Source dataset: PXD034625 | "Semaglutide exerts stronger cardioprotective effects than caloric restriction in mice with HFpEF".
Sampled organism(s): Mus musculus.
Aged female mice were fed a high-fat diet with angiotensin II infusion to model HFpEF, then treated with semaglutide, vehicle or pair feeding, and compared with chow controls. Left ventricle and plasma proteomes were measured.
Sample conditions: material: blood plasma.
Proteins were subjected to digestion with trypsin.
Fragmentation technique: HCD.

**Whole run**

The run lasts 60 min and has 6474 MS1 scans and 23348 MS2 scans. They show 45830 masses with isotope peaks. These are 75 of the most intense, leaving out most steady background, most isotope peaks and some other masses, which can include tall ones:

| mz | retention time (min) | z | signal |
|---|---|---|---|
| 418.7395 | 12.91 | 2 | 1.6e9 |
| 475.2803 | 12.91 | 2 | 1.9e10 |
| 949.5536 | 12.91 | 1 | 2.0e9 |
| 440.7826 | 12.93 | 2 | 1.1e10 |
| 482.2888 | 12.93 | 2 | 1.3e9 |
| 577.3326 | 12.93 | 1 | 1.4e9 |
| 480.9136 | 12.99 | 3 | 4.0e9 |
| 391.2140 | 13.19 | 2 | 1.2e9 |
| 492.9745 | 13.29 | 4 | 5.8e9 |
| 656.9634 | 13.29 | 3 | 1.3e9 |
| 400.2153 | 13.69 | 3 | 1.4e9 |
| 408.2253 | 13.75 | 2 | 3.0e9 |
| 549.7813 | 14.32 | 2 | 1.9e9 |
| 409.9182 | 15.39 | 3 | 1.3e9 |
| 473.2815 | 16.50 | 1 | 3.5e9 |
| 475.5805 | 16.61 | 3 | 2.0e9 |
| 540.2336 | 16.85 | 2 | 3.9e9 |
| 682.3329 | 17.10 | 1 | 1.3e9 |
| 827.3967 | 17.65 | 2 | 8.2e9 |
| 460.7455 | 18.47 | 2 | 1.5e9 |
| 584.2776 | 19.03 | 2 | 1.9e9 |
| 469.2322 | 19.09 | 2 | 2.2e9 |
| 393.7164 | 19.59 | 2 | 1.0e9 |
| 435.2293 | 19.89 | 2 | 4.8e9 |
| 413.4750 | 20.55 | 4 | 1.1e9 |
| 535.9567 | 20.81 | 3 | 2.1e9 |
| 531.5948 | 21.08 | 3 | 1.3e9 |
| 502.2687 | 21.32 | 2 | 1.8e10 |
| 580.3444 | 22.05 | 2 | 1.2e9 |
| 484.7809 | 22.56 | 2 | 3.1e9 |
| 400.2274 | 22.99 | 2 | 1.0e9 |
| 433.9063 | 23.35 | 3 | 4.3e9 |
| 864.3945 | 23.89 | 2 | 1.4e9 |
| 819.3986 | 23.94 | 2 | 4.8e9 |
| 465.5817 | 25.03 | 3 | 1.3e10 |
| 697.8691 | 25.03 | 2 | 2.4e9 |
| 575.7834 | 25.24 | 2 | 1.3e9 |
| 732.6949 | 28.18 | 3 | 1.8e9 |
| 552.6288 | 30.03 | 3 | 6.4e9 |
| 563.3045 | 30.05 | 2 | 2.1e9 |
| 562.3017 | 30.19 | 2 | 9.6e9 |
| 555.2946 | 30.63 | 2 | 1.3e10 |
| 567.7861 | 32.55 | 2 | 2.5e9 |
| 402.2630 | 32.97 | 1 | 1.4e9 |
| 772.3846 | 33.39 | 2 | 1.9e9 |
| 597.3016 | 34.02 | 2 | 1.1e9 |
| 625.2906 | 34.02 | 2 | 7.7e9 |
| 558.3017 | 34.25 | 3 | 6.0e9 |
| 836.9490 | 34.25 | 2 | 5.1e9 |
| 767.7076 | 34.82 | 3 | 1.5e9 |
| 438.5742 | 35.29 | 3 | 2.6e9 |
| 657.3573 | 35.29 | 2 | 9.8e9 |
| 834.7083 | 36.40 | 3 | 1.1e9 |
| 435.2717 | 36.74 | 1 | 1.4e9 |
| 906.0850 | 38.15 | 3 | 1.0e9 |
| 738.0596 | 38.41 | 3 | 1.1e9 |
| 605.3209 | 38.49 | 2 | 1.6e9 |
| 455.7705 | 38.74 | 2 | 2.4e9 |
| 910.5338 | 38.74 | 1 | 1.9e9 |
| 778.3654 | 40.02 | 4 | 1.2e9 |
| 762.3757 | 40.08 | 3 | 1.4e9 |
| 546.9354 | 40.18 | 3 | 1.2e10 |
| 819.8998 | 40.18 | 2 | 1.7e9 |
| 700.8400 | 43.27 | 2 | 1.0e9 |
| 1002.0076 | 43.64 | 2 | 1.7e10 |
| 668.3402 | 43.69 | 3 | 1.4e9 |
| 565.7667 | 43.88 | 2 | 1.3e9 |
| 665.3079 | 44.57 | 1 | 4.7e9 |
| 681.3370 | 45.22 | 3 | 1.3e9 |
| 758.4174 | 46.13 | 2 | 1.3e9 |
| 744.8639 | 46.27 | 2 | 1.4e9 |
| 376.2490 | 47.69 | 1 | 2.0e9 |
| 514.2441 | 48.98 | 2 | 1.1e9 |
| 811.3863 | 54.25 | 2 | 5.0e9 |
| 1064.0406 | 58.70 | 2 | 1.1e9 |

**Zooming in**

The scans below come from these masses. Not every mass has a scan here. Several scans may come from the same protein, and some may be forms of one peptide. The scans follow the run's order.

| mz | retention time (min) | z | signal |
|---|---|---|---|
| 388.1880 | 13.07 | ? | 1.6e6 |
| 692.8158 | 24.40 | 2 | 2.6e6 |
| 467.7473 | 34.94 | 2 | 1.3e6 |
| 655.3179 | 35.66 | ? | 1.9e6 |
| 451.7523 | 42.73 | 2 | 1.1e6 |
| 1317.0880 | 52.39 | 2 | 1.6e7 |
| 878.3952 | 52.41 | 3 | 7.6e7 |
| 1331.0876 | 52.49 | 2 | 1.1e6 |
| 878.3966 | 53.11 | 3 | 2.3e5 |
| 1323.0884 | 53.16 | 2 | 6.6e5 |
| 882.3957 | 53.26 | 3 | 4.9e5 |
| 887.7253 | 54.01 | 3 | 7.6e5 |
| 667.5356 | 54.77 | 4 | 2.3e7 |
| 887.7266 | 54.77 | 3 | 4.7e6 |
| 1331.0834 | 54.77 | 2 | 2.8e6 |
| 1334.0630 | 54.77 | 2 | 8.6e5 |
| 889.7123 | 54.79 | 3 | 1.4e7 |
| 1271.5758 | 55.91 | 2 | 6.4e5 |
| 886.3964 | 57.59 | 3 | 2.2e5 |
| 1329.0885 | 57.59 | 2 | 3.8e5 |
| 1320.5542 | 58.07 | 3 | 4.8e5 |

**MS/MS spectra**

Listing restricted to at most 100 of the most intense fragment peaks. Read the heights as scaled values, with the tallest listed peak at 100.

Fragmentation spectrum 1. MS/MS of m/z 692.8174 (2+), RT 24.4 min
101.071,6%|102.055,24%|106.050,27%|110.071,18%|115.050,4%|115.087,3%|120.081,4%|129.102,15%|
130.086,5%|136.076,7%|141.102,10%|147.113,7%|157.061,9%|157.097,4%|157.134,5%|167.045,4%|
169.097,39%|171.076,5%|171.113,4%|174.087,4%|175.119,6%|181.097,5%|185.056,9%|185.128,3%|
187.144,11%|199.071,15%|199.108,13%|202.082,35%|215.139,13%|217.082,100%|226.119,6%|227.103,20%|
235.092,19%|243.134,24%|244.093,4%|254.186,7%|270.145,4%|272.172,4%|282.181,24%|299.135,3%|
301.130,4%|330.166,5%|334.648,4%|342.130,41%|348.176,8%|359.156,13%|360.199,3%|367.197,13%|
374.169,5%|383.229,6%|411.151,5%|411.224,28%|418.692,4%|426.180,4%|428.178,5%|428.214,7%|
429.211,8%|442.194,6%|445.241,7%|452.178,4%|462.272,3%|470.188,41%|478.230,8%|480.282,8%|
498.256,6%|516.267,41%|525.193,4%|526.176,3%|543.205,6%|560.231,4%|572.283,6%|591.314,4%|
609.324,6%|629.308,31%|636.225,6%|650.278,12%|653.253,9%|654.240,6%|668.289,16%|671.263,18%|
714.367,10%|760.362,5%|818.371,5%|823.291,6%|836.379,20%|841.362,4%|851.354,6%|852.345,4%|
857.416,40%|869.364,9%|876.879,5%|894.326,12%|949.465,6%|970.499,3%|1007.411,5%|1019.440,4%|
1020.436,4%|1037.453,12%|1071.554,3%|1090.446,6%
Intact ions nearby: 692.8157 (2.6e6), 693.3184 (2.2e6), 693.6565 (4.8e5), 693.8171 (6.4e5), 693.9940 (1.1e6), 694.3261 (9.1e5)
Interpreted peaks: {"106.050": "y1", "235.092": "y2", "348.176": "y3", "516.267": "y5", "714.367": "y7", "202.082": "b2", "299.135": "b3", "428.178": "b4", "543.205": "b5", "671.263": "b6", "869.364": "b8", "1037.453": "b10", "217.082": "y2-H2O", "330.166": "y3-H2O", "498.256": "y5-H2O", "185.056": "b2-NH3", "411.151": "b4-NH3", "525.193": "b5-H2O", "526.176": "b5-NH3", "653.253": "b6-H2O", "654.240": "b6-NH3", "851.354": "b8-H2O", "852.345": "b8-NH3", "1019.440": "b10-H2O", "1020.436": "b10-NH3", "174.087": "a2", "270.145": "internal-TPA", "282.181": "internal-PAI", "342.130": "internal-PED", "367.197": "internal-PTPA", "383.229": "internal-TPAI", "411.224": "internal-PAIE", "442.194": "internal-DQPT", "470.188": "internal-PEDQ", "480.282": "internal-PTPAI", "609.324": "internal-PTPAIE", "668.289": "internal-PEDQPT", "101.071": "Imm-Q", "102.055": "Imm-E"}
Proposed peptide: SNPEDQPTPAIES
Certainty: firm, 99%
Source protein: Apolipoprotein C-III (Apoc3, P33622)

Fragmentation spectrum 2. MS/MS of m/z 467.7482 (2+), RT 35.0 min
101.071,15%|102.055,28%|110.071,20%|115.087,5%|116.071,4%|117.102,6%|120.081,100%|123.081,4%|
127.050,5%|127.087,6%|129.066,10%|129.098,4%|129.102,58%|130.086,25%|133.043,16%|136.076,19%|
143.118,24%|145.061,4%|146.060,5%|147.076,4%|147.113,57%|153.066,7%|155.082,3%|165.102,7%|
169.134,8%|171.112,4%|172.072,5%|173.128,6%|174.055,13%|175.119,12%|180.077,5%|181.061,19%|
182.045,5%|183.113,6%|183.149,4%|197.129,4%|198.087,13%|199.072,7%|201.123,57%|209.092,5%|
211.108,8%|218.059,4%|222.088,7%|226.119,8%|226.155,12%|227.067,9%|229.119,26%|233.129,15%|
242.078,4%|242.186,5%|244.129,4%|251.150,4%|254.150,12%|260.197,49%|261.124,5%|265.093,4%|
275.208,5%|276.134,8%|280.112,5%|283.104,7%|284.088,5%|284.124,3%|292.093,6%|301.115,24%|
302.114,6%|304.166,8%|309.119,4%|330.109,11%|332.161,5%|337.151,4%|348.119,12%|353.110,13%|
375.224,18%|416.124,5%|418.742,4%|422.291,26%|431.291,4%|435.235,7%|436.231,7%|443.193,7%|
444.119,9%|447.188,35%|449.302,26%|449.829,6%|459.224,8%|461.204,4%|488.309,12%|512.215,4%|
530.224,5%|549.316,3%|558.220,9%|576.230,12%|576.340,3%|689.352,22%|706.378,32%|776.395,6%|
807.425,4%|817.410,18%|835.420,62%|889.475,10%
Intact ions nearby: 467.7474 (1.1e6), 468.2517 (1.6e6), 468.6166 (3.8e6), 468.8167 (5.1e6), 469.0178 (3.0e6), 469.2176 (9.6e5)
Interpreted peaks: {"147.113": "y1", "260.197": "y2", "375.224": "y3", "488.309": "y4", "706.378": "y5", "835.420": "y6", "229.119": "b2", "447.188": "b3", "129.102": "y1-H2O", "130.086": "y1-NH3", "242.186": "y2-H2O", "689.352": "y5-NH3", "817.410": "y6-H2O", "211.108": "b2-H2O", "201.123": "a2", "443.193": "internal-EW(+31.99)L-H2O", "461.204": "internal-EW(+31.99)L", "576.230": "internal-EW(+31.99)LD", "102.055": "Imm-E"}
Proposed peptide: VEW(+31.99)LDLK
Certainty: good, 90%
Source protein: Butyrophilin-like protein 10 (Btnl10, Q9JK39)

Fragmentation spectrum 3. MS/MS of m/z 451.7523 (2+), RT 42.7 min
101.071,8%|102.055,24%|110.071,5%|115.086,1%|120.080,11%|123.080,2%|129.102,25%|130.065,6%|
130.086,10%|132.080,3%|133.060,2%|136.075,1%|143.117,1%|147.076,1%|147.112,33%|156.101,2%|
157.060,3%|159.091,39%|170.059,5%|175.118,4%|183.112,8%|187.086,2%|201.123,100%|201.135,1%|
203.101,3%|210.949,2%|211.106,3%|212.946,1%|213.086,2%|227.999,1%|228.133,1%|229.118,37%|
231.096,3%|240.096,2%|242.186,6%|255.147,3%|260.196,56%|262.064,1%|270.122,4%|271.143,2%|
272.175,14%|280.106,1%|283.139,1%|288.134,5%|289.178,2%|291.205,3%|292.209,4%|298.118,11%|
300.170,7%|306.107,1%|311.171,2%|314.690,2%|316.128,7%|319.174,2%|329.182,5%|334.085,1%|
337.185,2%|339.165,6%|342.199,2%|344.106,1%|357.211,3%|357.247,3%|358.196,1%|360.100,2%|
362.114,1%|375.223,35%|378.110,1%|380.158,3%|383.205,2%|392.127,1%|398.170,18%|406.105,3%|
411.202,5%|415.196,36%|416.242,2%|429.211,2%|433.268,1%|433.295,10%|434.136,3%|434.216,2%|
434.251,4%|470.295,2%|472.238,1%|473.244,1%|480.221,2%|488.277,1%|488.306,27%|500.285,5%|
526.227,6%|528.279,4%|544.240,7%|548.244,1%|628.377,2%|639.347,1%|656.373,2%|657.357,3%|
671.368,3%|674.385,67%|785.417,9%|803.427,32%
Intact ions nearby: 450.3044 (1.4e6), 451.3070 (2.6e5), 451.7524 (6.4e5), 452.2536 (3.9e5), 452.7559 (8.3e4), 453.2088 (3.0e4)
Compared with scan 2, this peptide measures about 31.99 Da lighter. The peaks in common include that scan's b2, y1, y2, y3 and y4. Shifted by that mass: scan 2's b3 to 415.196, y5 to 674.385, y6 to 803.427.
Interpreted peaks: {"147.112": "y1", "260.196": "y2", "375.223": "y3", "488.306": "y4", "674.385": "y5", "803.427": "y6", "229.118": "b2", "415.196": "b3", "528.279": "b4", "129.102": "y1-H2O", "130.086": "y1-NH3", "242.186": "y2-H2O", "357.211": "y3-H2O", "358.196": "y3-NH3", "470.295": "y4-H2O", "656.373": "y5-H2O", "657.357": "y5-NH3", "329.182": "y5-NH3++", "785.417": "y6-H2O", "211.106": "b2-H2O", "201.123": "a2", "500.285": "a4", "272.175": "internal-WL-CO", "288.134": "internal-EW-CO", "298.118": "internal-EW-H2O", "300.170": "internal-WL", "316.128": "internal-EW", "342.199": "internal-LDL", "411.202": "internal-EWL-H2O", "429.211": "internal-EWL", "544.240": "internal-EWLD", "102.055": "Imm-E", "159.091": "Imm-W"}
Proposed peptide: VEWLDLK
Certainty: firm, 99%
Source protein: Butyrophilin-like protein 10 (Btnl10, Q9JK39)

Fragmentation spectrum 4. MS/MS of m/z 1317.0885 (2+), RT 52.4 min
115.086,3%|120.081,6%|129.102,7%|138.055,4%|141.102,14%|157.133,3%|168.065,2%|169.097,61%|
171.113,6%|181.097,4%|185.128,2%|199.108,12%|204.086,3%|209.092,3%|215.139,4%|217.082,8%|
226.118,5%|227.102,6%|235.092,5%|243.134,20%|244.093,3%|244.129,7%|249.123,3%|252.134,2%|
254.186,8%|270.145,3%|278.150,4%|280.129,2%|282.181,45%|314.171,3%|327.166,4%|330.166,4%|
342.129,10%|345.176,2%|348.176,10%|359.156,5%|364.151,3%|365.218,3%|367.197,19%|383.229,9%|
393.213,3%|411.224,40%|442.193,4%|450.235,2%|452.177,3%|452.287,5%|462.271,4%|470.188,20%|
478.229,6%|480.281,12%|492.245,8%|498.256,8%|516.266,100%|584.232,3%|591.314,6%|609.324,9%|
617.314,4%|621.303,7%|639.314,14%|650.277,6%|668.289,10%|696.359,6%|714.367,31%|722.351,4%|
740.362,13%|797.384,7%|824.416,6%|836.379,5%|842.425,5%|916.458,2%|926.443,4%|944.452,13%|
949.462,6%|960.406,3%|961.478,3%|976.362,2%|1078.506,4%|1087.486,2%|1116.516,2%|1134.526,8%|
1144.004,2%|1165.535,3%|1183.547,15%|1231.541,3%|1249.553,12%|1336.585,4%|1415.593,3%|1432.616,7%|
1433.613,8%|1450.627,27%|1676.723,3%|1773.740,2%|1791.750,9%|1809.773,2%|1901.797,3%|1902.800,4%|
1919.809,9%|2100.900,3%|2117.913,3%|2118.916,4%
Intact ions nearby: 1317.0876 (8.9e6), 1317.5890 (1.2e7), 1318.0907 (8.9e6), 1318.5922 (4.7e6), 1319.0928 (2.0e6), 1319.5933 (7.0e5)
Compared with scan 1, this peptide measures about 1248.54 Da heavier. Shared peaks include that scan's y2, y3, y5 and y7. Moved by the same mass: that scan's b2 to 1450.627 (b12 here), b4 to 1676.723 (b14 here), b5 to 1791.750 (b15 here), b6 to 1919.809 (b16 here), b8 to 2117.913 (b18 here).
Interpreted peaks: {"235.092": "y2", "348.176": "y3", "516.266": "y5", "617.314": "y6", "714.367": "y7", "842.425": "y8", "1183.547": "y11", "249.123": "b2", "364.151": "b3", "492.245": "b4", "639.314": "b5", "740.362": "b6", "797.384": "b7", "944.452": "b8", "1134.526": "b9", "1249.553": "b10", "1336.585": "b11", "1450.627": "b12", "1676.723": "b14", "1791.750": "b15", "1919.809": "b16", "960.406": "b16++", "2117.913": "b18", "217.082": "y2-H2O", "330.166": "y3-H2O", "498.256": "y5-H2O", "696.359": "y7-H2O", "824.416": "y8-H2O", "1165.535": "y11-H2O", "621.303": "b5-H2O", "722.351": "b6-H2O", "926.443": "b8-H2O", "1116.516": "b9-H2O", "1231.541": "b10-H2O", "1432.616": "b12-H2O", "1433.613": "b12-NH3", "1773.740": "b15-H2O", "1901.797": "b16-H2O", "2100.900": "b18-NH3", "916.458": "a8", "141.102": "internal-PA-CO", "157.133": "internal-AI-CO", "169.097": "internal-PA", "171.113": "internal-PT-CO", "181.097": "internal-PT-H2O", "185.128": "internal-AI", "199.108": "internal-PT", "209.092": "internal-PE-H2O", "215.139": "internal-IE-CO", "226.118": "internal-QP", "227.102": "internal-PE", "243.134": "internal-IE", "244.093": "internal-DQ", "244.129": "internal-DK", "252.134": "internal-TPA-H2O", "270.145": "internal-TPA", "282.181": "internal-PAI", "314.171": "internal-AIE", "327.166": "internal-QPT", "342.129": "internal-PED", "345.176": "internal-TDK", "367.197": "internal-PTPA", "383.229": "internal-TPAI", "411.224": "internal-PAIE", "442.193": "internal-DQPT", "470.188": "internal-PEDQ", "480.281": "internal-PTPAI", "609.324": "internal-PTPAIE", "668.289": "internal-PEDQPT", "120.081": "Imm-F", "1902.800": "b16-H2O isotope", "2118.916": "b18 isotope"}
Proposed peptide: FTDKFTGFW(+3.99)DSNPEDQPTPAIES
Certainty: good, 90%
Source protein: Apolipoprotein C-III (Apoc3, P33622)

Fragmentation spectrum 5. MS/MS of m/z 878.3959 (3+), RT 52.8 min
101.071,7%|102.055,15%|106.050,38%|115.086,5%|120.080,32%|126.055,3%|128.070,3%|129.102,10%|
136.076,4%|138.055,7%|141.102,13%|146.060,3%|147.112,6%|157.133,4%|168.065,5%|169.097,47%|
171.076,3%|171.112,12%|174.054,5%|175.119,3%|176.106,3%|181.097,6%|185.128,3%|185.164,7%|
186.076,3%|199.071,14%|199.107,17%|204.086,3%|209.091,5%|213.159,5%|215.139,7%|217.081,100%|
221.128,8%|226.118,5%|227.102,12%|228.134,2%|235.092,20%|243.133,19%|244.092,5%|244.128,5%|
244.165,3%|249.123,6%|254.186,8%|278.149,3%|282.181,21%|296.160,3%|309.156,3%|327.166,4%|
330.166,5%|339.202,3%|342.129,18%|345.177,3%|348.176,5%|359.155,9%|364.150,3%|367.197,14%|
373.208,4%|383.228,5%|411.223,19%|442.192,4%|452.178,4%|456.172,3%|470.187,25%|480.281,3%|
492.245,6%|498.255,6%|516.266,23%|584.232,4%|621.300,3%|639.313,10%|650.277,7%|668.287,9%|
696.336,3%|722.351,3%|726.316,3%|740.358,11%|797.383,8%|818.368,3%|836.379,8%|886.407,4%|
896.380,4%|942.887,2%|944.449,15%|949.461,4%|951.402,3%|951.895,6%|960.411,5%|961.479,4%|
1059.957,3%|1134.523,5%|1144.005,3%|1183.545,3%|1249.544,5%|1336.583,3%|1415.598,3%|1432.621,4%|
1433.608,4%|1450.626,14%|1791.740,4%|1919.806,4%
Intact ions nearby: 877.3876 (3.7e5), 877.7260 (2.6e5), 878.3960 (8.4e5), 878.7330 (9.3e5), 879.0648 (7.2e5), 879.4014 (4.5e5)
Same neutral mass as scan 4, in a different charge state and at about the same time. Shared peaks include that scan's b12, b15, b16, b16++, y2, y3, y5 and y11.
Interpreted peaks: {"106.050": "y1", "235.092": "y2", "348.176": "y3", "516.266": "y5", "1183.545": "y11", "249.123": "b2", "364.150": "b3", "492.245": "b4", "639.313": "b5", "740.358": "b6", "797.383": "b7", "944.449": "b8", "1134.523": "b9", "1249.544": "b10", "1336.583": "b11", "1450.626": "b12", "1791.740": "b15", "896.380": "b15++", "1919.806": "b16", "960.411": "b16++", "217.081": "y2-H2O", "330.166": "y3-H2O", "498.255": "y5-H2O", "621.300": "b5-H2O", "722.351": "b6-H2O", "1432.621": "b12-H2O", "1433.608": "b12-NH3", "951.402": "b16-H2O++", "951.895": "b16-NH3++", "221.128": "a2", "141.102": "internal-PA-CO", "157.133": "internal-AI-CO", "169.097": "internal-PA", "171.112": "internal-PT-CO", "181.097": "internal-PT-H2O", "185.128": "internal-AI", "199.107": "internal-PT", "209.091": "internal-PE-H2O", "215.139": "internal-IE-CO", "226.118": "internal-QP", "227.102": "internal-PE", "243.133": "internal-IE", "244.092": "internal-DQ", "244.128": "internal-DK", "278.149": "internal-PTP-H2O", "282.181": "internal-PAI", "296.160": "internal-PTP", "309.156": "internal-QPT-H2O", "327.166": "internal-QPT", "342.129": "internal-PED", "345.177": "internal-TDK", "367.197": "internal-PTPA", "383.228": "internal-TPAI", "411.223": "internal-PAIE", "442.192": "internal-DQPT", "456.172": "internal-NPED", "470.187": "internal-PEDQ", "480.281": "internal-PTPAI", "668.287": "internal-PEDQPT", "101.071": "Imm-Q", "102.055": "Imm-E", "120.080": "Imm-F"}
Proposed peptide: FTDKFTGFW(+3.99)DSNPEDQPTPAIES
Certainty: good, 90%
Source protein: Apolipoprotein C-III (Apoc3, P33622)

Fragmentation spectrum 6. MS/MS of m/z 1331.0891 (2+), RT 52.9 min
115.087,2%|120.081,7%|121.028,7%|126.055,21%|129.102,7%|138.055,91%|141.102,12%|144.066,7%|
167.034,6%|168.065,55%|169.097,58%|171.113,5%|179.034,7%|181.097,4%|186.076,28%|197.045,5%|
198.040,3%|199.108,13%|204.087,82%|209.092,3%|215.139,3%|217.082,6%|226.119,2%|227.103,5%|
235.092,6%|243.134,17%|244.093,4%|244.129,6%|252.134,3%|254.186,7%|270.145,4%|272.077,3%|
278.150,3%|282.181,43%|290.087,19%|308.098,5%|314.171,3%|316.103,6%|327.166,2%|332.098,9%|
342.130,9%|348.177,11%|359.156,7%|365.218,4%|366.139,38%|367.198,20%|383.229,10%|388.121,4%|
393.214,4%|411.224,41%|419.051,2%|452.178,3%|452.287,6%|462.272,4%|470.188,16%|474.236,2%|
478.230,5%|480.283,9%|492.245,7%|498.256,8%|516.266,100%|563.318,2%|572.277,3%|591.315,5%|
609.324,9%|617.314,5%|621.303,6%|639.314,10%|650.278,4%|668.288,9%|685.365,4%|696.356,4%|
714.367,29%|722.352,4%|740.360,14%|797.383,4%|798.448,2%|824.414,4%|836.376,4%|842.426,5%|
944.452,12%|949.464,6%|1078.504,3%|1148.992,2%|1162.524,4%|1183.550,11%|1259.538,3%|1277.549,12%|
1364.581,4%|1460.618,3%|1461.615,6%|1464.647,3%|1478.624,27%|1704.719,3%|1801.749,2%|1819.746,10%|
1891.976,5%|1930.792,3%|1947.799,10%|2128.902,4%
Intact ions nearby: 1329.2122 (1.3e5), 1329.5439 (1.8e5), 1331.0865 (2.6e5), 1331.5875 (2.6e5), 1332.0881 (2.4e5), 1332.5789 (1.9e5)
Against scan 5, this peptide measures about 28.00 Da heavier. Recurring here: that scan's b5, b6, b7, b8, y2, y3, y5 and y11. Moved by the same mass: scan 5's b9 to 1162.524, b10 to 1277.549, b11 to 1364.581, b12 to 1478.624, b15 to 1819.746.
Interpreted peaks: {"235.092": "y2", "348.177": "y3", "516.266": "y5", "617.314": "y6", "714.367": "y7", "842.426": "y8", "1183.550": "y11", "492.245": "b4", "639.314": "b5", "740.360": "b6", "797.383": "b7", "944.452": "b8", "1162.524": "b9", "1277.549": "b10", "1364.581": "b11", "1478.624": "b12", "1704.719": "b14", "1819.746": "b15", "1947.799": "b16", "217.082": "y2-H2O", "498.256": "y5-H2O", "696.356": "y7-H2O", "824.414": "y8-H2O", "474.236": "b4-H2O", "621.303": "b5-H2O", "722.352": "b6-H2O", "1259.538": "b10-H2O", "1460.618": "b12-H2O", "1801.749": "b15-H2O", "1930.792": "b16-NH3", "1148.992": "b20-NH3++", "252.134": "internal-TPA-H2O", "270.145": "internal-TPA", "282.181": "internal-PAI", "314.171": "internal-AIE", "327.166": "internal-QPT", "342.130": "internal-PED", "367.198": "internal-PTPA", "383.229": "internal-TPAI", "411.224": "internal-PAIE", "470.188": "internal-PEDQ", "480.283": "internal-PTPAI", "609.324": "internal-PTPAIE", "668.288": "internal-PEDQPT", "120.081": "Imm-F"}
Proposed peptide: FTDKFTGFW(+31.99)DSNPEDQPTPAIES
Certainty: good, 90%
Source protein: Apolipoprotein C-III (Apoc3, P33622)

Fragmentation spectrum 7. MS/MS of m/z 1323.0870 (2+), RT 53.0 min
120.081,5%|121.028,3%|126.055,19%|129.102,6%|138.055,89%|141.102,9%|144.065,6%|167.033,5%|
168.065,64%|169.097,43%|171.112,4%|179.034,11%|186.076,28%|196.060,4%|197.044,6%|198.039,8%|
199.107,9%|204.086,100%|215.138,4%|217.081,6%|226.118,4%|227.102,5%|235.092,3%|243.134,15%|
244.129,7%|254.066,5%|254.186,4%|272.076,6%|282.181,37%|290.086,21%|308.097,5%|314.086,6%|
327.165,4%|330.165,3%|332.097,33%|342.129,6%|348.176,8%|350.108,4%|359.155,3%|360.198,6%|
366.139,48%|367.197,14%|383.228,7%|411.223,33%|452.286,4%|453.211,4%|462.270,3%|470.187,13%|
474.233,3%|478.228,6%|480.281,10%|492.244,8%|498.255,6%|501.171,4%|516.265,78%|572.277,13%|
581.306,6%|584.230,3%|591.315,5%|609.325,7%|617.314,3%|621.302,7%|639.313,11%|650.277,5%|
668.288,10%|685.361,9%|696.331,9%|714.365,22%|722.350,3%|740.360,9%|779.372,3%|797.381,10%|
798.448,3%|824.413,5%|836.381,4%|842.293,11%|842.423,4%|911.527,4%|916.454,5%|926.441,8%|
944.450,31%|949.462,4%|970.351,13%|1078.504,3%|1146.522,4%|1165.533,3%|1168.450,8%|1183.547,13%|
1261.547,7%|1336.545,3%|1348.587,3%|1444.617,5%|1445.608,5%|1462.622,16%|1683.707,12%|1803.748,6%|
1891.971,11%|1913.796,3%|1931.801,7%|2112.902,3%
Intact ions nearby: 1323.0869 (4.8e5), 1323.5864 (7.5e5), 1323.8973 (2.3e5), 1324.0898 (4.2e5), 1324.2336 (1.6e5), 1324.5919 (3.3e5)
Compared with scan 5, the neutral mass is about 11.99 Da heavier. The peaks in common include scan 5's b5, b6, b7, b8, y2, y3, y5 and y11. Moved by the same mass: that scan's b9 to 1146.522, b10 to 1261.547, b11 to 1348.587, b12 to 1462.622, b15 to 1803.748.
Interpreted peaks: {"235.092": "y2", "348.176": "y3", "516.265": "y5", "617.314": "y6", "714.365": "y7", "842.423": "y8", "1183.547": "y11", "492.244": "b4", "639.313": "b5", "740.360": "b6", "797.381": "b7", "944.450": "b8", "1146.522": "b9", "1261.547": "b10", "1348.587": "b11", "1462.622": "b12", "1803.748": "b15", "1931.801": "b16", "217.081": "y2-H2O", "330.165": "y3-H2O", "498.255": "y5-H2O", "824.413": "y8-H2O", "1165.533": "y11-H2O", "1683.707": "y15-H2O", "474.233": "b4-H2O", "621.302": "b5-H2O", "722.350": "b6-H2O", "779.372": "b7-H2O", "926.441": "b8-H2O", "1444.617": "b12-H2O", "1445.608": "b12-NH3", "1913.796": "b16-H2O", "916.454": "a8", "282.181": "internal-PAI", "327.165": "internal-QPT", "342.129": "internal-PED", "367.197": "internal-PTPA", "383.228": "internal-TPAI", "411.223": "internal-PAIE", "453.211": "internal-FTGF", "470.187": "internal-PEDQ", "480.281": "internal-PTPAI", "609.325": "internal-PTPAIE", "668.288": "internal-PEDQPT", "120.081": "Imm-F"}
Proposed peptide: FTDKFTGFW(+15.99)DSNPEDQPTPAIES
Certainty: good, 90%
Source protein: Apolipoprotein C-III (Apoc3, P33622)

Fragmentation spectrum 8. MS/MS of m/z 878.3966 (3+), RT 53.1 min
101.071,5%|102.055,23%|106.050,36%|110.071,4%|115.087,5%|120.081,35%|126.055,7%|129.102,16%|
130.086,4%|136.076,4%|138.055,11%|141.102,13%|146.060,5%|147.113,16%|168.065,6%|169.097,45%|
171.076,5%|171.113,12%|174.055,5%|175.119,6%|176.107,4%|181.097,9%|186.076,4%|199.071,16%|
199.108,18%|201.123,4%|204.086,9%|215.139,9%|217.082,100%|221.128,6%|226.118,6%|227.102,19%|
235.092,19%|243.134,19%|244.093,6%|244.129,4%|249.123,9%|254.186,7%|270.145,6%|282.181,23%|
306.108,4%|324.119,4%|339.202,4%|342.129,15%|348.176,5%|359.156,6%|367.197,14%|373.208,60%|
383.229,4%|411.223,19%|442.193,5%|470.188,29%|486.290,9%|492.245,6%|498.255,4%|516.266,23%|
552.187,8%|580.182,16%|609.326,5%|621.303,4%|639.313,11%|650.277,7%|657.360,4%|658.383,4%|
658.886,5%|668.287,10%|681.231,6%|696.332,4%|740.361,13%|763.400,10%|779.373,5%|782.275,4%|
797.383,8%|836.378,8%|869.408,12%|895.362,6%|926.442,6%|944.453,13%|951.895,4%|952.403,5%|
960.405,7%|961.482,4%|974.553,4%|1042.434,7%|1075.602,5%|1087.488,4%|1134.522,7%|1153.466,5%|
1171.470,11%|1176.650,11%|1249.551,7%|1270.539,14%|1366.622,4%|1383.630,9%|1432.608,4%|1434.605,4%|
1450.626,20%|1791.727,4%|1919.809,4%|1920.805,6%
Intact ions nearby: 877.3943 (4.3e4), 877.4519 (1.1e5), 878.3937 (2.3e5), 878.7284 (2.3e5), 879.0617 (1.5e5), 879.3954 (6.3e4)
Same precursor as scan 5 and at about the same time. The peaks in common include that scan's b10, b12, b16, b16++, y1, y2, y3 and y5.
Interpreted peaks: {"106.050": "y1", "235.092": "y2", "348.176": "y3", "516.266": "y5", "249.123": "b2", "492.245": "b4", "639.313": "b5", "740.361": "b6", "797.383": "b7", "944.453": "b8", "1134.522": "b9", "1249.551": "b10", "1450.626": "b12", "1919.809": "b16", "960.405": "b16++", "217.082": "y2-H2O", "498.255": "y5-H2O", "1366.622": "y13-H2O", "621.303": "b5-H2O", "779.373": "b7-H2O", "926.442": "b8-H2O", "1432.608": "b12-H2O", "951.895": "b16-NH3++", "221.128": "a2", "270.145": "internal-TPA", "282.181": "internal-PAI", "324.119": "internal-PED-H2O", "342.129": "internal-PED", "367.197": "internal-PTPA", "383.229": "internal-TPAI", "411.223": "internal-PAIE", "442.193": "internal-DQPT", "470.188": "internal-PEDQ", "609.326": "internal-PTPAIE", "668.287": "internal-PEDQPT", "101.071": "Imm-Q", "102.055": "Imm-E", "120.081": "Imm-F", "952.403": "b16-NH3++ isotope", "1920.805": "b16 isotope"}
Proposed peptide: FTDKFTGFW(+3.99)DSNPEDQPTPAIES
Certainty: good, 90%
Source protein: Apolipoprotein C-III (Apoc3, P33622)

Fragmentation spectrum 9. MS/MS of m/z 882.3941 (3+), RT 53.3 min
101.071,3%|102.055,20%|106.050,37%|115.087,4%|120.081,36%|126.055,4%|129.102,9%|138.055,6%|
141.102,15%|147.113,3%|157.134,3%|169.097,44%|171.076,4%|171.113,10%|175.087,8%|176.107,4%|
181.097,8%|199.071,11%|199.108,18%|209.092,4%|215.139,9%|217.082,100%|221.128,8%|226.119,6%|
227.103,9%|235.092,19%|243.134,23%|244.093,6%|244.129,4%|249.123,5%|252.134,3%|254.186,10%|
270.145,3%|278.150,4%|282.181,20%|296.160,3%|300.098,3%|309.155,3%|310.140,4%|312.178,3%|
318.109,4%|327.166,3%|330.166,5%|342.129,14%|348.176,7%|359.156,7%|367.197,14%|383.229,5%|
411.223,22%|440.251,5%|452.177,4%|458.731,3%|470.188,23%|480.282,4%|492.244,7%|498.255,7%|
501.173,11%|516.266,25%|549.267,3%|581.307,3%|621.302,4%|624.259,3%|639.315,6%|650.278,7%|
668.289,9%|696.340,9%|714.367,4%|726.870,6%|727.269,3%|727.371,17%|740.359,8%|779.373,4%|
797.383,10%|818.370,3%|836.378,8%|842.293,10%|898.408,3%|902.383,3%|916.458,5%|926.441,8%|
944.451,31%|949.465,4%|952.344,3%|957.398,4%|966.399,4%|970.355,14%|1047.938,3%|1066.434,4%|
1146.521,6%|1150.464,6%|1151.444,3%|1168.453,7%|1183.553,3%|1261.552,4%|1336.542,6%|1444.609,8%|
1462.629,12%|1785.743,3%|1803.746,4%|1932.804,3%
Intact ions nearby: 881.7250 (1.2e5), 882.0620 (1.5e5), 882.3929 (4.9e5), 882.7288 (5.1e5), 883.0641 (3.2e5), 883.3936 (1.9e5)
Same neutral mass as scan 7, in a different charge state and at about the same time. Recurring here: scan 7's b10, b12, b15, y2, y3, y5, y7 and y11.
Interpreted peaks: {"106.050": "y1", "235.092": "y2", "348.176": "y3", "516.266": "y5", "714.367": "y7", "1183.553": "y11", "249.123": "b2", "492.244": "b4", "639.315": "b5", "740.359": "b6", "797.383": "b7", "944.451": "b8", "1146.521": "b9", "1261.552": "b10", "1462.629": "b12", "1803.746": "b15", "902.383": "b15++", "966.399": "b16++", "217.082": "y2-H2O", "330.166": "y3-H2O", "498.255": "y5-H2O", "621.302": "b5-H2O", "779.373": "b7-H2O", "926.441": "b8-H2O", "1444.609": "b12-H2O", "1785.743": "b15-H2O", "957.398": "b16-H2O++", "221.128": "a2", "916.458": "a8", "141.102": "internal-PA-CO", "169.097": "internal-PA", "171.113": "internal-PT-CO", "181.097": "internal-PT-H2O", "199.108": "internal-PT", "209.092": "internal-PE-H2O", "215.139": "internal-IE-CO", "226.119": "internal-QP", "227.103": "internal-PE", "243.134": "internal-IE", "244.093": "internal-DQ", "244.129": "internal-DK", "252.134": "internal-TPA-H2O", "270.145": "internal-TPA", "278.150": "internal-PTP-H2O", "282.181": "internal-PAI", "296.160": "internal-PTP", "309.155": "internal-QPT-H2O", "318.109": "internal-W(+15.99)D", "327.166": "internal-QPT", "342.129": "internal-PED", "367.197": "internal-PTPA", "383.229": "internal-TPAI", "411.223": "internal-PAIE", "470.188": "internal-PEDQ", "480.282": "internal-PTPAI", "668.289": "internal-PEDQPT", "101.071": "Imm-Q", "102.055": "Imm-E", "120.081": "Imm-F"}
Proposed peptide: FTDKFTGFW(+15.99)DSNPEDQPTPAIES
Certainty: good, 90%
Source protein: Apolipoprotein C-III (Apoc3, P33622)

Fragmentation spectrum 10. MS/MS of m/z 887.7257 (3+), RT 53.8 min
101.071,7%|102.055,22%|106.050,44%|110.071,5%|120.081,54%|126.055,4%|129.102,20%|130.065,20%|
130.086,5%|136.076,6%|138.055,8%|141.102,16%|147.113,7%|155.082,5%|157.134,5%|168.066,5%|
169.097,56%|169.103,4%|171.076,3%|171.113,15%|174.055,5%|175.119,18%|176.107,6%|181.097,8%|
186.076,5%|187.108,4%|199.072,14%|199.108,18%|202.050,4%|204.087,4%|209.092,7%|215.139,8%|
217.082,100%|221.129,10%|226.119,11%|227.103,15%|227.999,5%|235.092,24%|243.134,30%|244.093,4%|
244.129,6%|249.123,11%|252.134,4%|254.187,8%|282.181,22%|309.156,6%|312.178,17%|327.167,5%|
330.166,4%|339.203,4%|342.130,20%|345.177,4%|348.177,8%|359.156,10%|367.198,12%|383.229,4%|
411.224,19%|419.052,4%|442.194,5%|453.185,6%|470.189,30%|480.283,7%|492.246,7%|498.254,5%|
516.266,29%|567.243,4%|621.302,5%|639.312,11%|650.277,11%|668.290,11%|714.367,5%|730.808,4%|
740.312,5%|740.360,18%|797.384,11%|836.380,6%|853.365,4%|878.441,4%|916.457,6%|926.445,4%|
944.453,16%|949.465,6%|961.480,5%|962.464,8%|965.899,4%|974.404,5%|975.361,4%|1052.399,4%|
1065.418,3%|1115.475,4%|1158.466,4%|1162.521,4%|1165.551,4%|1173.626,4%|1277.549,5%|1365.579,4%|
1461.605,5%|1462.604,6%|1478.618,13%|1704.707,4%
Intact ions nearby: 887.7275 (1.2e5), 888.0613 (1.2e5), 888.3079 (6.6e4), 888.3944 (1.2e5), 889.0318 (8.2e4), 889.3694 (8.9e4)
Same neutral mass as scan 6, in a different charge state. The peaks in common include scan 6's b9, b10, b12, b14, y2, y3, y5 and y7.
Interpreted peaks: {"106.050": "y1", "235.092": "y2", "348.177": "y3", "516.266": "y5", "714.367": "y7", "249.123": "b2", "492.246": "b4", "639.312": "b5", "740.360": "b6", "797.384": "b7", "944.453": "b8", "1162.521": "b9", "1277.549": "b10", "1478.618": "b12", "1704.707": "b14", "974.404": "b16++", "217.082": "y2-H2O", "330.166": "y3-H2O", "498.254": "y5-H2O", "621.302": "b5-H2O", "926.445": "b8-H2O", "1461.605": "b12-NH3", "730.808": "b12-H2O++", "965.899": "b16-NH3++", "221.129": "a2", "916.457": "a8", "282.181": "internal-PAI", "309.156": "internal-QPT-H2O", "327.167": "internal-QPT", "342.130": "internal-PED", "345.177": "internal-TDK", "367.198": "internal-PTPA", "383.229": "internal-TPAI", "411.224": "internal-PAIE", "442.194": "internal-DQPT", "470.189": "internal-PEDQ", "480.283": "internal-PTPAI", "567.243": "internal-PEDQP", "668.290": "internal-PEDQPT", "101.071": "Imm-Q", "102.055": "Imm-E", "120.081": "Imm-F", "1462.604": "b12-NH3 isotope"}
Proposed peptide: FTDKFTGFW(+31.99)DSNPEDQPTPAIES
Certainty: good, 90%
Source protein: Apolipoprotein C-III (Apoc3, P33622)

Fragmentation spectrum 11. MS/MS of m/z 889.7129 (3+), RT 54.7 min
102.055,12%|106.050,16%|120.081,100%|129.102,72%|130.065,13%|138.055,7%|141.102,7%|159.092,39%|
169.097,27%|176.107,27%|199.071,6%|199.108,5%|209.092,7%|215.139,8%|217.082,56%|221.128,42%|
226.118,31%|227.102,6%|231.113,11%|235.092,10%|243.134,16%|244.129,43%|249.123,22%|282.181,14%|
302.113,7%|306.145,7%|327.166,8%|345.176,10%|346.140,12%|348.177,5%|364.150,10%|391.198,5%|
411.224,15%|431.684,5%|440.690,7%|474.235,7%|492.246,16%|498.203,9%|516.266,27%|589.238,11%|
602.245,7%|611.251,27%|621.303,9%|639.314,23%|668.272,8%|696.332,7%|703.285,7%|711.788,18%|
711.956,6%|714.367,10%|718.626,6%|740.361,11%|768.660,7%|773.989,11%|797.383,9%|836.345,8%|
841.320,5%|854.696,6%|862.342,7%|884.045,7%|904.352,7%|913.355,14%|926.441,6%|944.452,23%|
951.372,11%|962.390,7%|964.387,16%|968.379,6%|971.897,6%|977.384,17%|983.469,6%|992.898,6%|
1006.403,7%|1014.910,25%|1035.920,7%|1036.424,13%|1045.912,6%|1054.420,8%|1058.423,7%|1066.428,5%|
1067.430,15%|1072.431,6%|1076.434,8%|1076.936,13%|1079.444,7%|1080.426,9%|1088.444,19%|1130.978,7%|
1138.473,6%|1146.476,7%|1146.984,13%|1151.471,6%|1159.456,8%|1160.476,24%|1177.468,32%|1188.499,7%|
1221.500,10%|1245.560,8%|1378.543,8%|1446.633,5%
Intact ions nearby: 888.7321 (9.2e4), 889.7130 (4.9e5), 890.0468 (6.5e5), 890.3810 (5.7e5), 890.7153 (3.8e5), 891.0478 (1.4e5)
Against scan 6, the neutral mass is about 5.95 Da heavier. The peaks in common include scan 6's b5, b6, b7, b8, y2, y3, y5 and y7.
Interpreted peaks: {"106.050": "y1", "235.092": "y2", "348.177": "y3", "516.266": "y5", "714.367": "y7", "1221.500": "y11", "768.660": "y20+++", "249.123": "b2", "364.150": "b3", "492.246": "b4", "639.314": "b5", "740.361": "b6", "797.383": "b7", "944.452": "b8", "1245.560": "b10", "1446.633": "b12", "913.355": "b15++", "977.384": "b16++", "1076.434": "b18++", "1160.476": "b20++", "217.082": "y2-H2O", "231.113": "b2-H2O", "346.140": "b3-H2O", "474.235": "b4-H2O", "621.303": "b5-H2O", "926.441": "b8-H2O", "904.352": "b15-H2O++", "968.379": "b16-H2O++", "1067.430": "b18-H2O++", "1151.471": "b20-H2O++", "221.128": "a2", "884.045": "precursor-NH3+++", "141.102": "internal-PA-CO", "169.097": "internal-PA", "199.108": "internal-PT", "209.092": "internal-PE-H2O", "215.139": "internal-IE-CO", "226.118": "internal-QP", "227.102": "internal-PE", "243.134": "internal-IE", "244.129": "internal-DK", "282.181": "internal-PAI", "302.113": "internal-WD", "306.145": "internal-FTG", "327.166": "internal-QPT", "345.176": "internal-TDK", "391.198": "internal-DKF", "411.224": "internal-PAIE", "102.055": "Imm-E", "120.081": "Imm-F", "159.092": "Imm-W", "1076.936": "b18++ isotope"}
Proposed peptide: FTDKFTGFWDSNPEDQPTPAIES with a calcium ion in place of two protons (+37.947 Da) (unlocalised)
Certainty: good, 90%
Source protein: Apolipoprotein C-III (Apoc3, P33622)

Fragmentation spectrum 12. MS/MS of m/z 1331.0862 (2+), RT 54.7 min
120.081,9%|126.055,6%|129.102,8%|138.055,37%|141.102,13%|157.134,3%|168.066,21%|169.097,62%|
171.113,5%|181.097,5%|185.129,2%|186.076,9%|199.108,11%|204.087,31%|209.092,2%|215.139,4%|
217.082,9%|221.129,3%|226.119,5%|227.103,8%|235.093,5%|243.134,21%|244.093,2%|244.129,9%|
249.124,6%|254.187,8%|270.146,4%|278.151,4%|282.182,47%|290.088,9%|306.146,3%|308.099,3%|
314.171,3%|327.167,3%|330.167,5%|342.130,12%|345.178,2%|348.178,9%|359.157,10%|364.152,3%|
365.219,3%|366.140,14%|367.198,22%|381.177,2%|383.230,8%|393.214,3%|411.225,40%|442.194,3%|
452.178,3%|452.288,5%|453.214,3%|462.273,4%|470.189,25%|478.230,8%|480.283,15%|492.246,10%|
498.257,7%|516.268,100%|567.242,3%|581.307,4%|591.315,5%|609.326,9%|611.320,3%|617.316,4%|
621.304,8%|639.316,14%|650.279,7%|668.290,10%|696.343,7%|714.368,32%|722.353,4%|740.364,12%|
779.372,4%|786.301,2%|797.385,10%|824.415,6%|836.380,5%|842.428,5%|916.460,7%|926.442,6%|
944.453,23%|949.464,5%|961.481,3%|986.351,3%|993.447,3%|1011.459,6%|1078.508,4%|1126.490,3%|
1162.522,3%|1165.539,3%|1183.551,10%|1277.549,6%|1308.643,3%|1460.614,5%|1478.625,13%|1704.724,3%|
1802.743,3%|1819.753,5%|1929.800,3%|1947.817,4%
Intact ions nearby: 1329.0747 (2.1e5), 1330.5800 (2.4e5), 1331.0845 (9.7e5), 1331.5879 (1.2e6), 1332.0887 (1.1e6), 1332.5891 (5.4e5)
The same neutral mass as scan 10, at another charge. Recurring here: that scan's b9, b10, b12, b14, y2, y3, y5 and y7.
Interpreted peaks: {"235.093": "y2", "348.178": "y3", "516.268": "y5", "617.316": "y6", "714.368": "y7", "842.428": "y8", "1183.551": "y11", "249.124": "b2", "364.152": "b3", "492.246": "b4", "639.316": "b5", "740.364": "b6", "797.385": "b7", "944.453": "b8", "1162.522": "b9", "1277.549": "b10", "1478.625": "b12", "1704.724": "b14", "1819.753": "b15", "1947.817": "b16", "217.082": "y2-H2O", "330.167": "y3-H2O", "498.257": "y5-H2O", "824.415": "y8-H2O", "1165.539": "y11-H2O", "621.304": "b5-H2O", "722.353": "b6-H2O", "779.372": "b7-H2O", "926.442": "b8-H2O", "1460.614": "b12-H2O", "1929.800": "b16-H2O", "221.129": "a2", "611.320": "a5", "916.460": "a8", "270.146": "internal-TPA", "282.182": "internal-PAI", "306.146": "internal-FTG", "314.171": "internal-AIE", "327.167": "internal-QPT", "342.130": "internal-PED", "345.178": "internal-TDK", "367.198": "internal-PTPA", "383.230": "internal-TPAI", "411.225": "internal-PAIE", "442.194": "internal-DQPT", "453.214": "internal-FTGF", "470.189": "internal-PEDQ", "480.283": "internal-PTPAI", "567.242": "internal-PEDQP", "609.326": "internal-PTPAIE", "668.290": "internal-PEDQPT", "120.081": "Imm-F"}
Proposed peptide: FTDKFTGFW(+31.99)DSNPEDQPTPAIES
Certainty: good, 90%
Source protein: Apolipoprotein C-III (Apoc3, P33622)

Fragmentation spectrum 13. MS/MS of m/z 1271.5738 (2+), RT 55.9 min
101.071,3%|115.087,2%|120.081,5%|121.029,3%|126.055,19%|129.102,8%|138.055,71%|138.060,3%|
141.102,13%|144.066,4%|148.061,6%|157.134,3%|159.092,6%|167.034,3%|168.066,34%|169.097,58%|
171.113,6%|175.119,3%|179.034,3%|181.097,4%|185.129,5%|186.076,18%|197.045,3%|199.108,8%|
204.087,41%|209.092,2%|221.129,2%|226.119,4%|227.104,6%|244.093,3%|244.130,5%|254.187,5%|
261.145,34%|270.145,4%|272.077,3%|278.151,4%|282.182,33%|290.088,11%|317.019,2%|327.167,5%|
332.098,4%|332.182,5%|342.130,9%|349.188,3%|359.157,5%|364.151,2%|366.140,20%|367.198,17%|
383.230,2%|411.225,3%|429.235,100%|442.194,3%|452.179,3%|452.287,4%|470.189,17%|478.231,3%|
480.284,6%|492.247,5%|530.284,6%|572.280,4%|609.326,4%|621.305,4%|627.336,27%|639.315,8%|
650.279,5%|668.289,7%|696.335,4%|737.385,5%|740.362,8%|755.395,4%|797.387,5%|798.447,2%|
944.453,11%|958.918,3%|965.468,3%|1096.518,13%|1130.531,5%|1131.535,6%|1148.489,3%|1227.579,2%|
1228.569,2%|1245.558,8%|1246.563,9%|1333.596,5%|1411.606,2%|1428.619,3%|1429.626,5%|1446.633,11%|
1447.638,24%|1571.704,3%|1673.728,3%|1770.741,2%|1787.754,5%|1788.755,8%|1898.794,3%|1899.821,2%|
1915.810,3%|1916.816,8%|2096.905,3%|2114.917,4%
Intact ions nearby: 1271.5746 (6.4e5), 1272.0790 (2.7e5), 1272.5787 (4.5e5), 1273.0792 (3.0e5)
Relative to scan 4, the neutral mass is about 91.03 Da lighter. Recurring here: scan 4's b3, b4, b5, b6, b7 and b8. Moved by the same mass: that scan's b11 to 1245.558 (b10 here).
Interpreted peaks: {"148.061": "y1", "261.145": "y2", "332.182": "y3", "429.235": "y4", "530.284": "y5", "627.336": "y6", "755.395": "y7", "1096.518": "y10", "364.151": "b3", "492.247": "b4", "639.315": "b5", "740.362": "b6", "797.387": "b7", "944.453": "b8", "1130.531": "b9", "1245.558": "b10", "1446.633": "b12", "1787.754": "b15", "1915.810": "b16", "411.225": "y4-H2O", "609.326": "y6-H2O", "737.385": "y7-H2O", "621.305": "b5-H2O", "1428.619": "b12-H2O", "1770.741": "b15-NH3", "1898.794": "b16-NH3", "2096.905": "b18-NH3", "221.129": "a2", "270.145": "internal-TPA", "282.182": "internal-PAI", "327.167": "internal-QPT", "342.130": "internal-PED", "367.198": "internal-PTPA", "383.230": "internal-TPAI", "442.194": "internal-DQPT", "470.189": "internal-PEDQ", "480.284": "internal-PTPAI", "668.289": "internal-PEDQPT", "101.071": "Imm-Q", "120.081": "Imm-F", "159.092": "Imm-W", "1131.535": "b9 isotope", "1246.563": "b10 isotope", "1788.755": "b15 isotope"}
Proposed peptide: FTDKFTGFWDSNPEDQPTPAIE
Certainty: firm, 99%
Source protein: Apolipoprotein C-III (Apoc3, P33622)

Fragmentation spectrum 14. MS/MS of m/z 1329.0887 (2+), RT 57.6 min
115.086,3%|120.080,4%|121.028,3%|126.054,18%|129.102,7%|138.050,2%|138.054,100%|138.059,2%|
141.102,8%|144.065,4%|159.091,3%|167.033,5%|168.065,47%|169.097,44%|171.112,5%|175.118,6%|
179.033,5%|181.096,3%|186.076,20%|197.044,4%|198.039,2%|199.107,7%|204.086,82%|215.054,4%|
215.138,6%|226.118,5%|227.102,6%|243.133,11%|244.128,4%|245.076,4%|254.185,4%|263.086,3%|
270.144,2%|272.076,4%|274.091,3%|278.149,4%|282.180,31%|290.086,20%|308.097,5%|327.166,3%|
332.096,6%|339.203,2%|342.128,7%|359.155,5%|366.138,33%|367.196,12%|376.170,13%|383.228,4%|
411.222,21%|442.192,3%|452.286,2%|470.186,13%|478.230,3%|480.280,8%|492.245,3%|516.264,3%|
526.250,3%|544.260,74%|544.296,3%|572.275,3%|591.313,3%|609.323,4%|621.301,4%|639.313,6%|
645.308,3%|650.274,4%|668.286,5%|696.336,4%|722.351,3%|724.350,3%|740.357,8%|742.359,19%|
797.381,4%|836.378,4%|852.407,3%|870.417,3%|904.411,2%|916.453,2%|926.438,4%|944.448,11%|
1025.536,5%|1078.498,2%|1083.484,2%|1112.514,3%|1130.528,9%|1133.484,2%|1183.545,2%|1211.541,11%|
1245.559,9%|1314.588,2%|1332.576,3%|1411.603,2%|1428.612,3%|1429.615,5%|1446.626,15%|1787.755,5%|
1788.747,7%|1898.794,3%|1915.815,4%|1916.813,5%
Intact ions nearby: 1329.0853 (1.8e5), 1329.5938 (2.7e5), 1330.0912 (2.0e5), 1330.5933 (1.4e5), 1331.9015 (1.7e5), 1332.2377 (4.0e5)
Compared with scan 10, this peptide measures about 3.99 Da lighter. The peaks in common include that scan's b4, b5, b6, b7 and b8.
Interpreted peaks: {"263.086": "y2", "376.170": "y3", "544.260": "y5", "645.308": "y6", "742.359": "y7", "870.417": "y8", "1211.541": "y11", "492.245": "b4", "639.313": "b5", "740.357": "b6", "797.381": "b7", "944.448": "b8", "1130.528": "b9", "1245.559": "b10", "1332.576": "b11", "1446.626": "b12", "1787.755": "b15", "1915.815": "b16", "245.076": "y2-H2O", "526.250": "y5-H2O", "724.350": "y7-H2O", "852.407": "y8-H2O", "621.301": "b5-H2O", "722.351": "b6-H2O", "926.438": "b8-H2O", "1112.514": "b9-H2O", "1428.612": "b12-H2O", "1898.794": "b16-NH3", "916.453": "a8", "270.144": "internal-TPA", "282.180": "internal-PAI", "327.166": "internal-QPT", "342.128": "internal-PED", "367.196": "internal-PTPA", "383.228": "internal-TPAI", "411.222": "internal-PAIE", "442.192": "internal-DQPT", "470.186": "internal-PEDQ", "480.280": "internal-PTPAI", "609.323": "internal-PTPAIE", "668.286": "internal-PEDQPT", "120.080": "Imm-F", "159.091": "Imm-W", "1429.615": "b12-H2O isotope", "1788.747": "b15 isotope", "1916.813": "b16 isotope"}
Proposed peptide: FTDKFTGFWDSNPEDQPTPAIES(+27.99)
Certainty: good, 90%
Source protein: Apolipoprotein C-III (Apoc3, P33622)

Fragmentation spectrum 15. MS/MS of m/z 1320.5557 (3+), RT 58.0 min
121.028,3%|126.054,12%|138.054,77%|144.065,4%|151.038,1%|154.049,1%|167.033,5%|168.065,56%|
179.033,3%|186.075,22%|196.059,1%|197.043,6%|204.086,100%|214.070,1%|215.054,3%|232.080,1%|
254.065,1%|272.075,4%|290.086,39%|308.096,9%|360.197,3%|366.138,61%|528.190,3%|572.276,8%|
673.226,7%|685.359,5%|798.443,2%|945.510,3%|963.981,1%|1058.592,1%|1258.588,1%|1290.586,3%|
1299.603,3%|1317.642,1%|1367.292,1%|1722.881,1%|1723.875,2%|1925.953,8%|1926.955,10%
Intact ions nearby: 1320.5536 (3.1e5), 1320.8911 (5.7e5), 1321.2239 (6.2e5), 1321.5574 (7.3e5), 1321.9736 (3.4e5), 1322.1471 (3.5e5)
Interpreted peaks: {"360.197": "y3", "572.276": "y5", "685.359": "y6", "798.443": "y7", "945.510": "y8", "1058.592": "y9", "138.054": "oxonium HexNAc fragment", "144.065": "oxonium HexNAc fragment", "168.065": "oxonium HexNAc-2H2O", "186.075": "oxonium HexNAc-H2O", "204.086": "oxonium HexNAc", "290.086": "oxonium NeuGc-H2O", "308.096": "oxonium NeuGc", "366.138": "oxonium HexHexNAc", "528.190": "oxonium Hex2HexNAc", "1722.881": "Y0", "1925.953": "Y1", "1723.875": "Y0 isotope", "1926.955": "Y1 isotope"}
Proposed peptide: YTGN(+2236.76)ASALFILPDQGR
Certainty: good, 90%
Source protein: Serine protease inhibitor A3M (Serpina3m, Q03734) (or a close relative)

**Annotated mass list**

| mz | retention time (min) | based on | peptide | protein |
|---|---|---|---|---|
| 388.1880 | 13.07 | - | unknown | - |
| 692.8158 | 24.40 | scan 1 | SNPEDQPTPAIES | Apoc3 |
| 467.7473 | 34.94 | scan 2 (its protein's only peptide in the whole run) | VEW(+31.99)LDLK | Btnl10 (rests on one peptide) |
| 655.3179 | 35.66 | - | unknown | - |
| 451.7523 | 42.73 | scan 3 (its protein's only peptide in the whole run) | VEWLDLK | Btnl10 (rests on one peptide) |
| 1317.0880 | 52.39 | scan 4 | FTDKFTGFW(+3.99)DSNPEDQPTPAIES | Apoc3 |
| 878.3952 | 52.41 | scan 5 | FTDKFTGFW(+3.99)DSNPEDQPTPAIES | Apoc3 |
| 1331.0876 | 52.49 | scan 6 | FTDKFTGFW(+31.99)DSNPEDQPTPAIES | Apoc3 |
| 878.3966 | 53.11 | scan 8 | FTDKFTGFW(+3.99)DSNPEDQPTPAIES | Apoc3 |
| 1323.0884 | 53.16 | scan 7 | FTDKFTGFW(+15.99)DSNPEDQPTPAIES | Apoc3 |
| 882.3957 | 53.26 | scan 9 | FTDKFTGFW(+15.99)DSNPEDQPTPAIES | Apoc3 |
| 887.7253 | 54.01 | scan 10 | FTDKFTGFW(+31.99)DSNPEDQPTPAIES | Apoc3 |
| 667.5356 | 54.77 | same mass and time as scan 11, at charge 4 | FTDKFTGFWDSNPEDQPTPAIES with a calcium ion in place of two protons (+37.947 Da) (unlocalised) | Apoc3 |
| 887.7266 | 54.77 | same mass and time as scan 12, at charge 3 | FTDKFTGFW(+31.99)DSNPEDQPTPAIES | Apoc3 |
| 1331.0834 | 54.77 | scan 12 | FTDKFTGFW(+31.99)DSNPEDQPTPAIES | Apoc3 |
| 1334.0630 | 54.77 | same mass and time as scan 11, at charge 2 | FTDKFTGFWDSNPEDQPTPAIES and a calcium ion in place of two protons (+37.947 Da), position not fixed by the fragments | Apoc3 |
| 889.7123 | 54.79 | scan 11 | FTDKFTGFWDSNPEDQPTPAIES, carrying a calcium ion in place of two protons (+37.947 Da) at an undetermined site | Apoc3 |
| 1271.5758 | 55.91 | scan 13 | FTDKFTGFWDSNPEDQPTPAIE | Apoc3 |
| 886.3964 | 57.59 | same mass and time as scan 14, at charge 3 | FTDKFTGFWDSNPEDQPTPAIES(+27.99) | Apoc3 |
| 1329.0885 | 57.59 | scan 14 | FTDKFTGFWDSNPEDQPTPAIES(+27.99) | Apoc3 |
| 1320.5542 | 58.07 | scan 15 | YTGN(+2236.76)ASALFILPDQGR | Serpina3m (or a close relative) |

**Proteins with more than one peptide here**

- Scans 1, 4, 5, 6, 7, 8, 9, 10, 11, 12, 13 and 14: 3 peptides of Apolipoprotein C-III (Apoc3, P33622). These scans cover residues 77-99 of its 99 residues.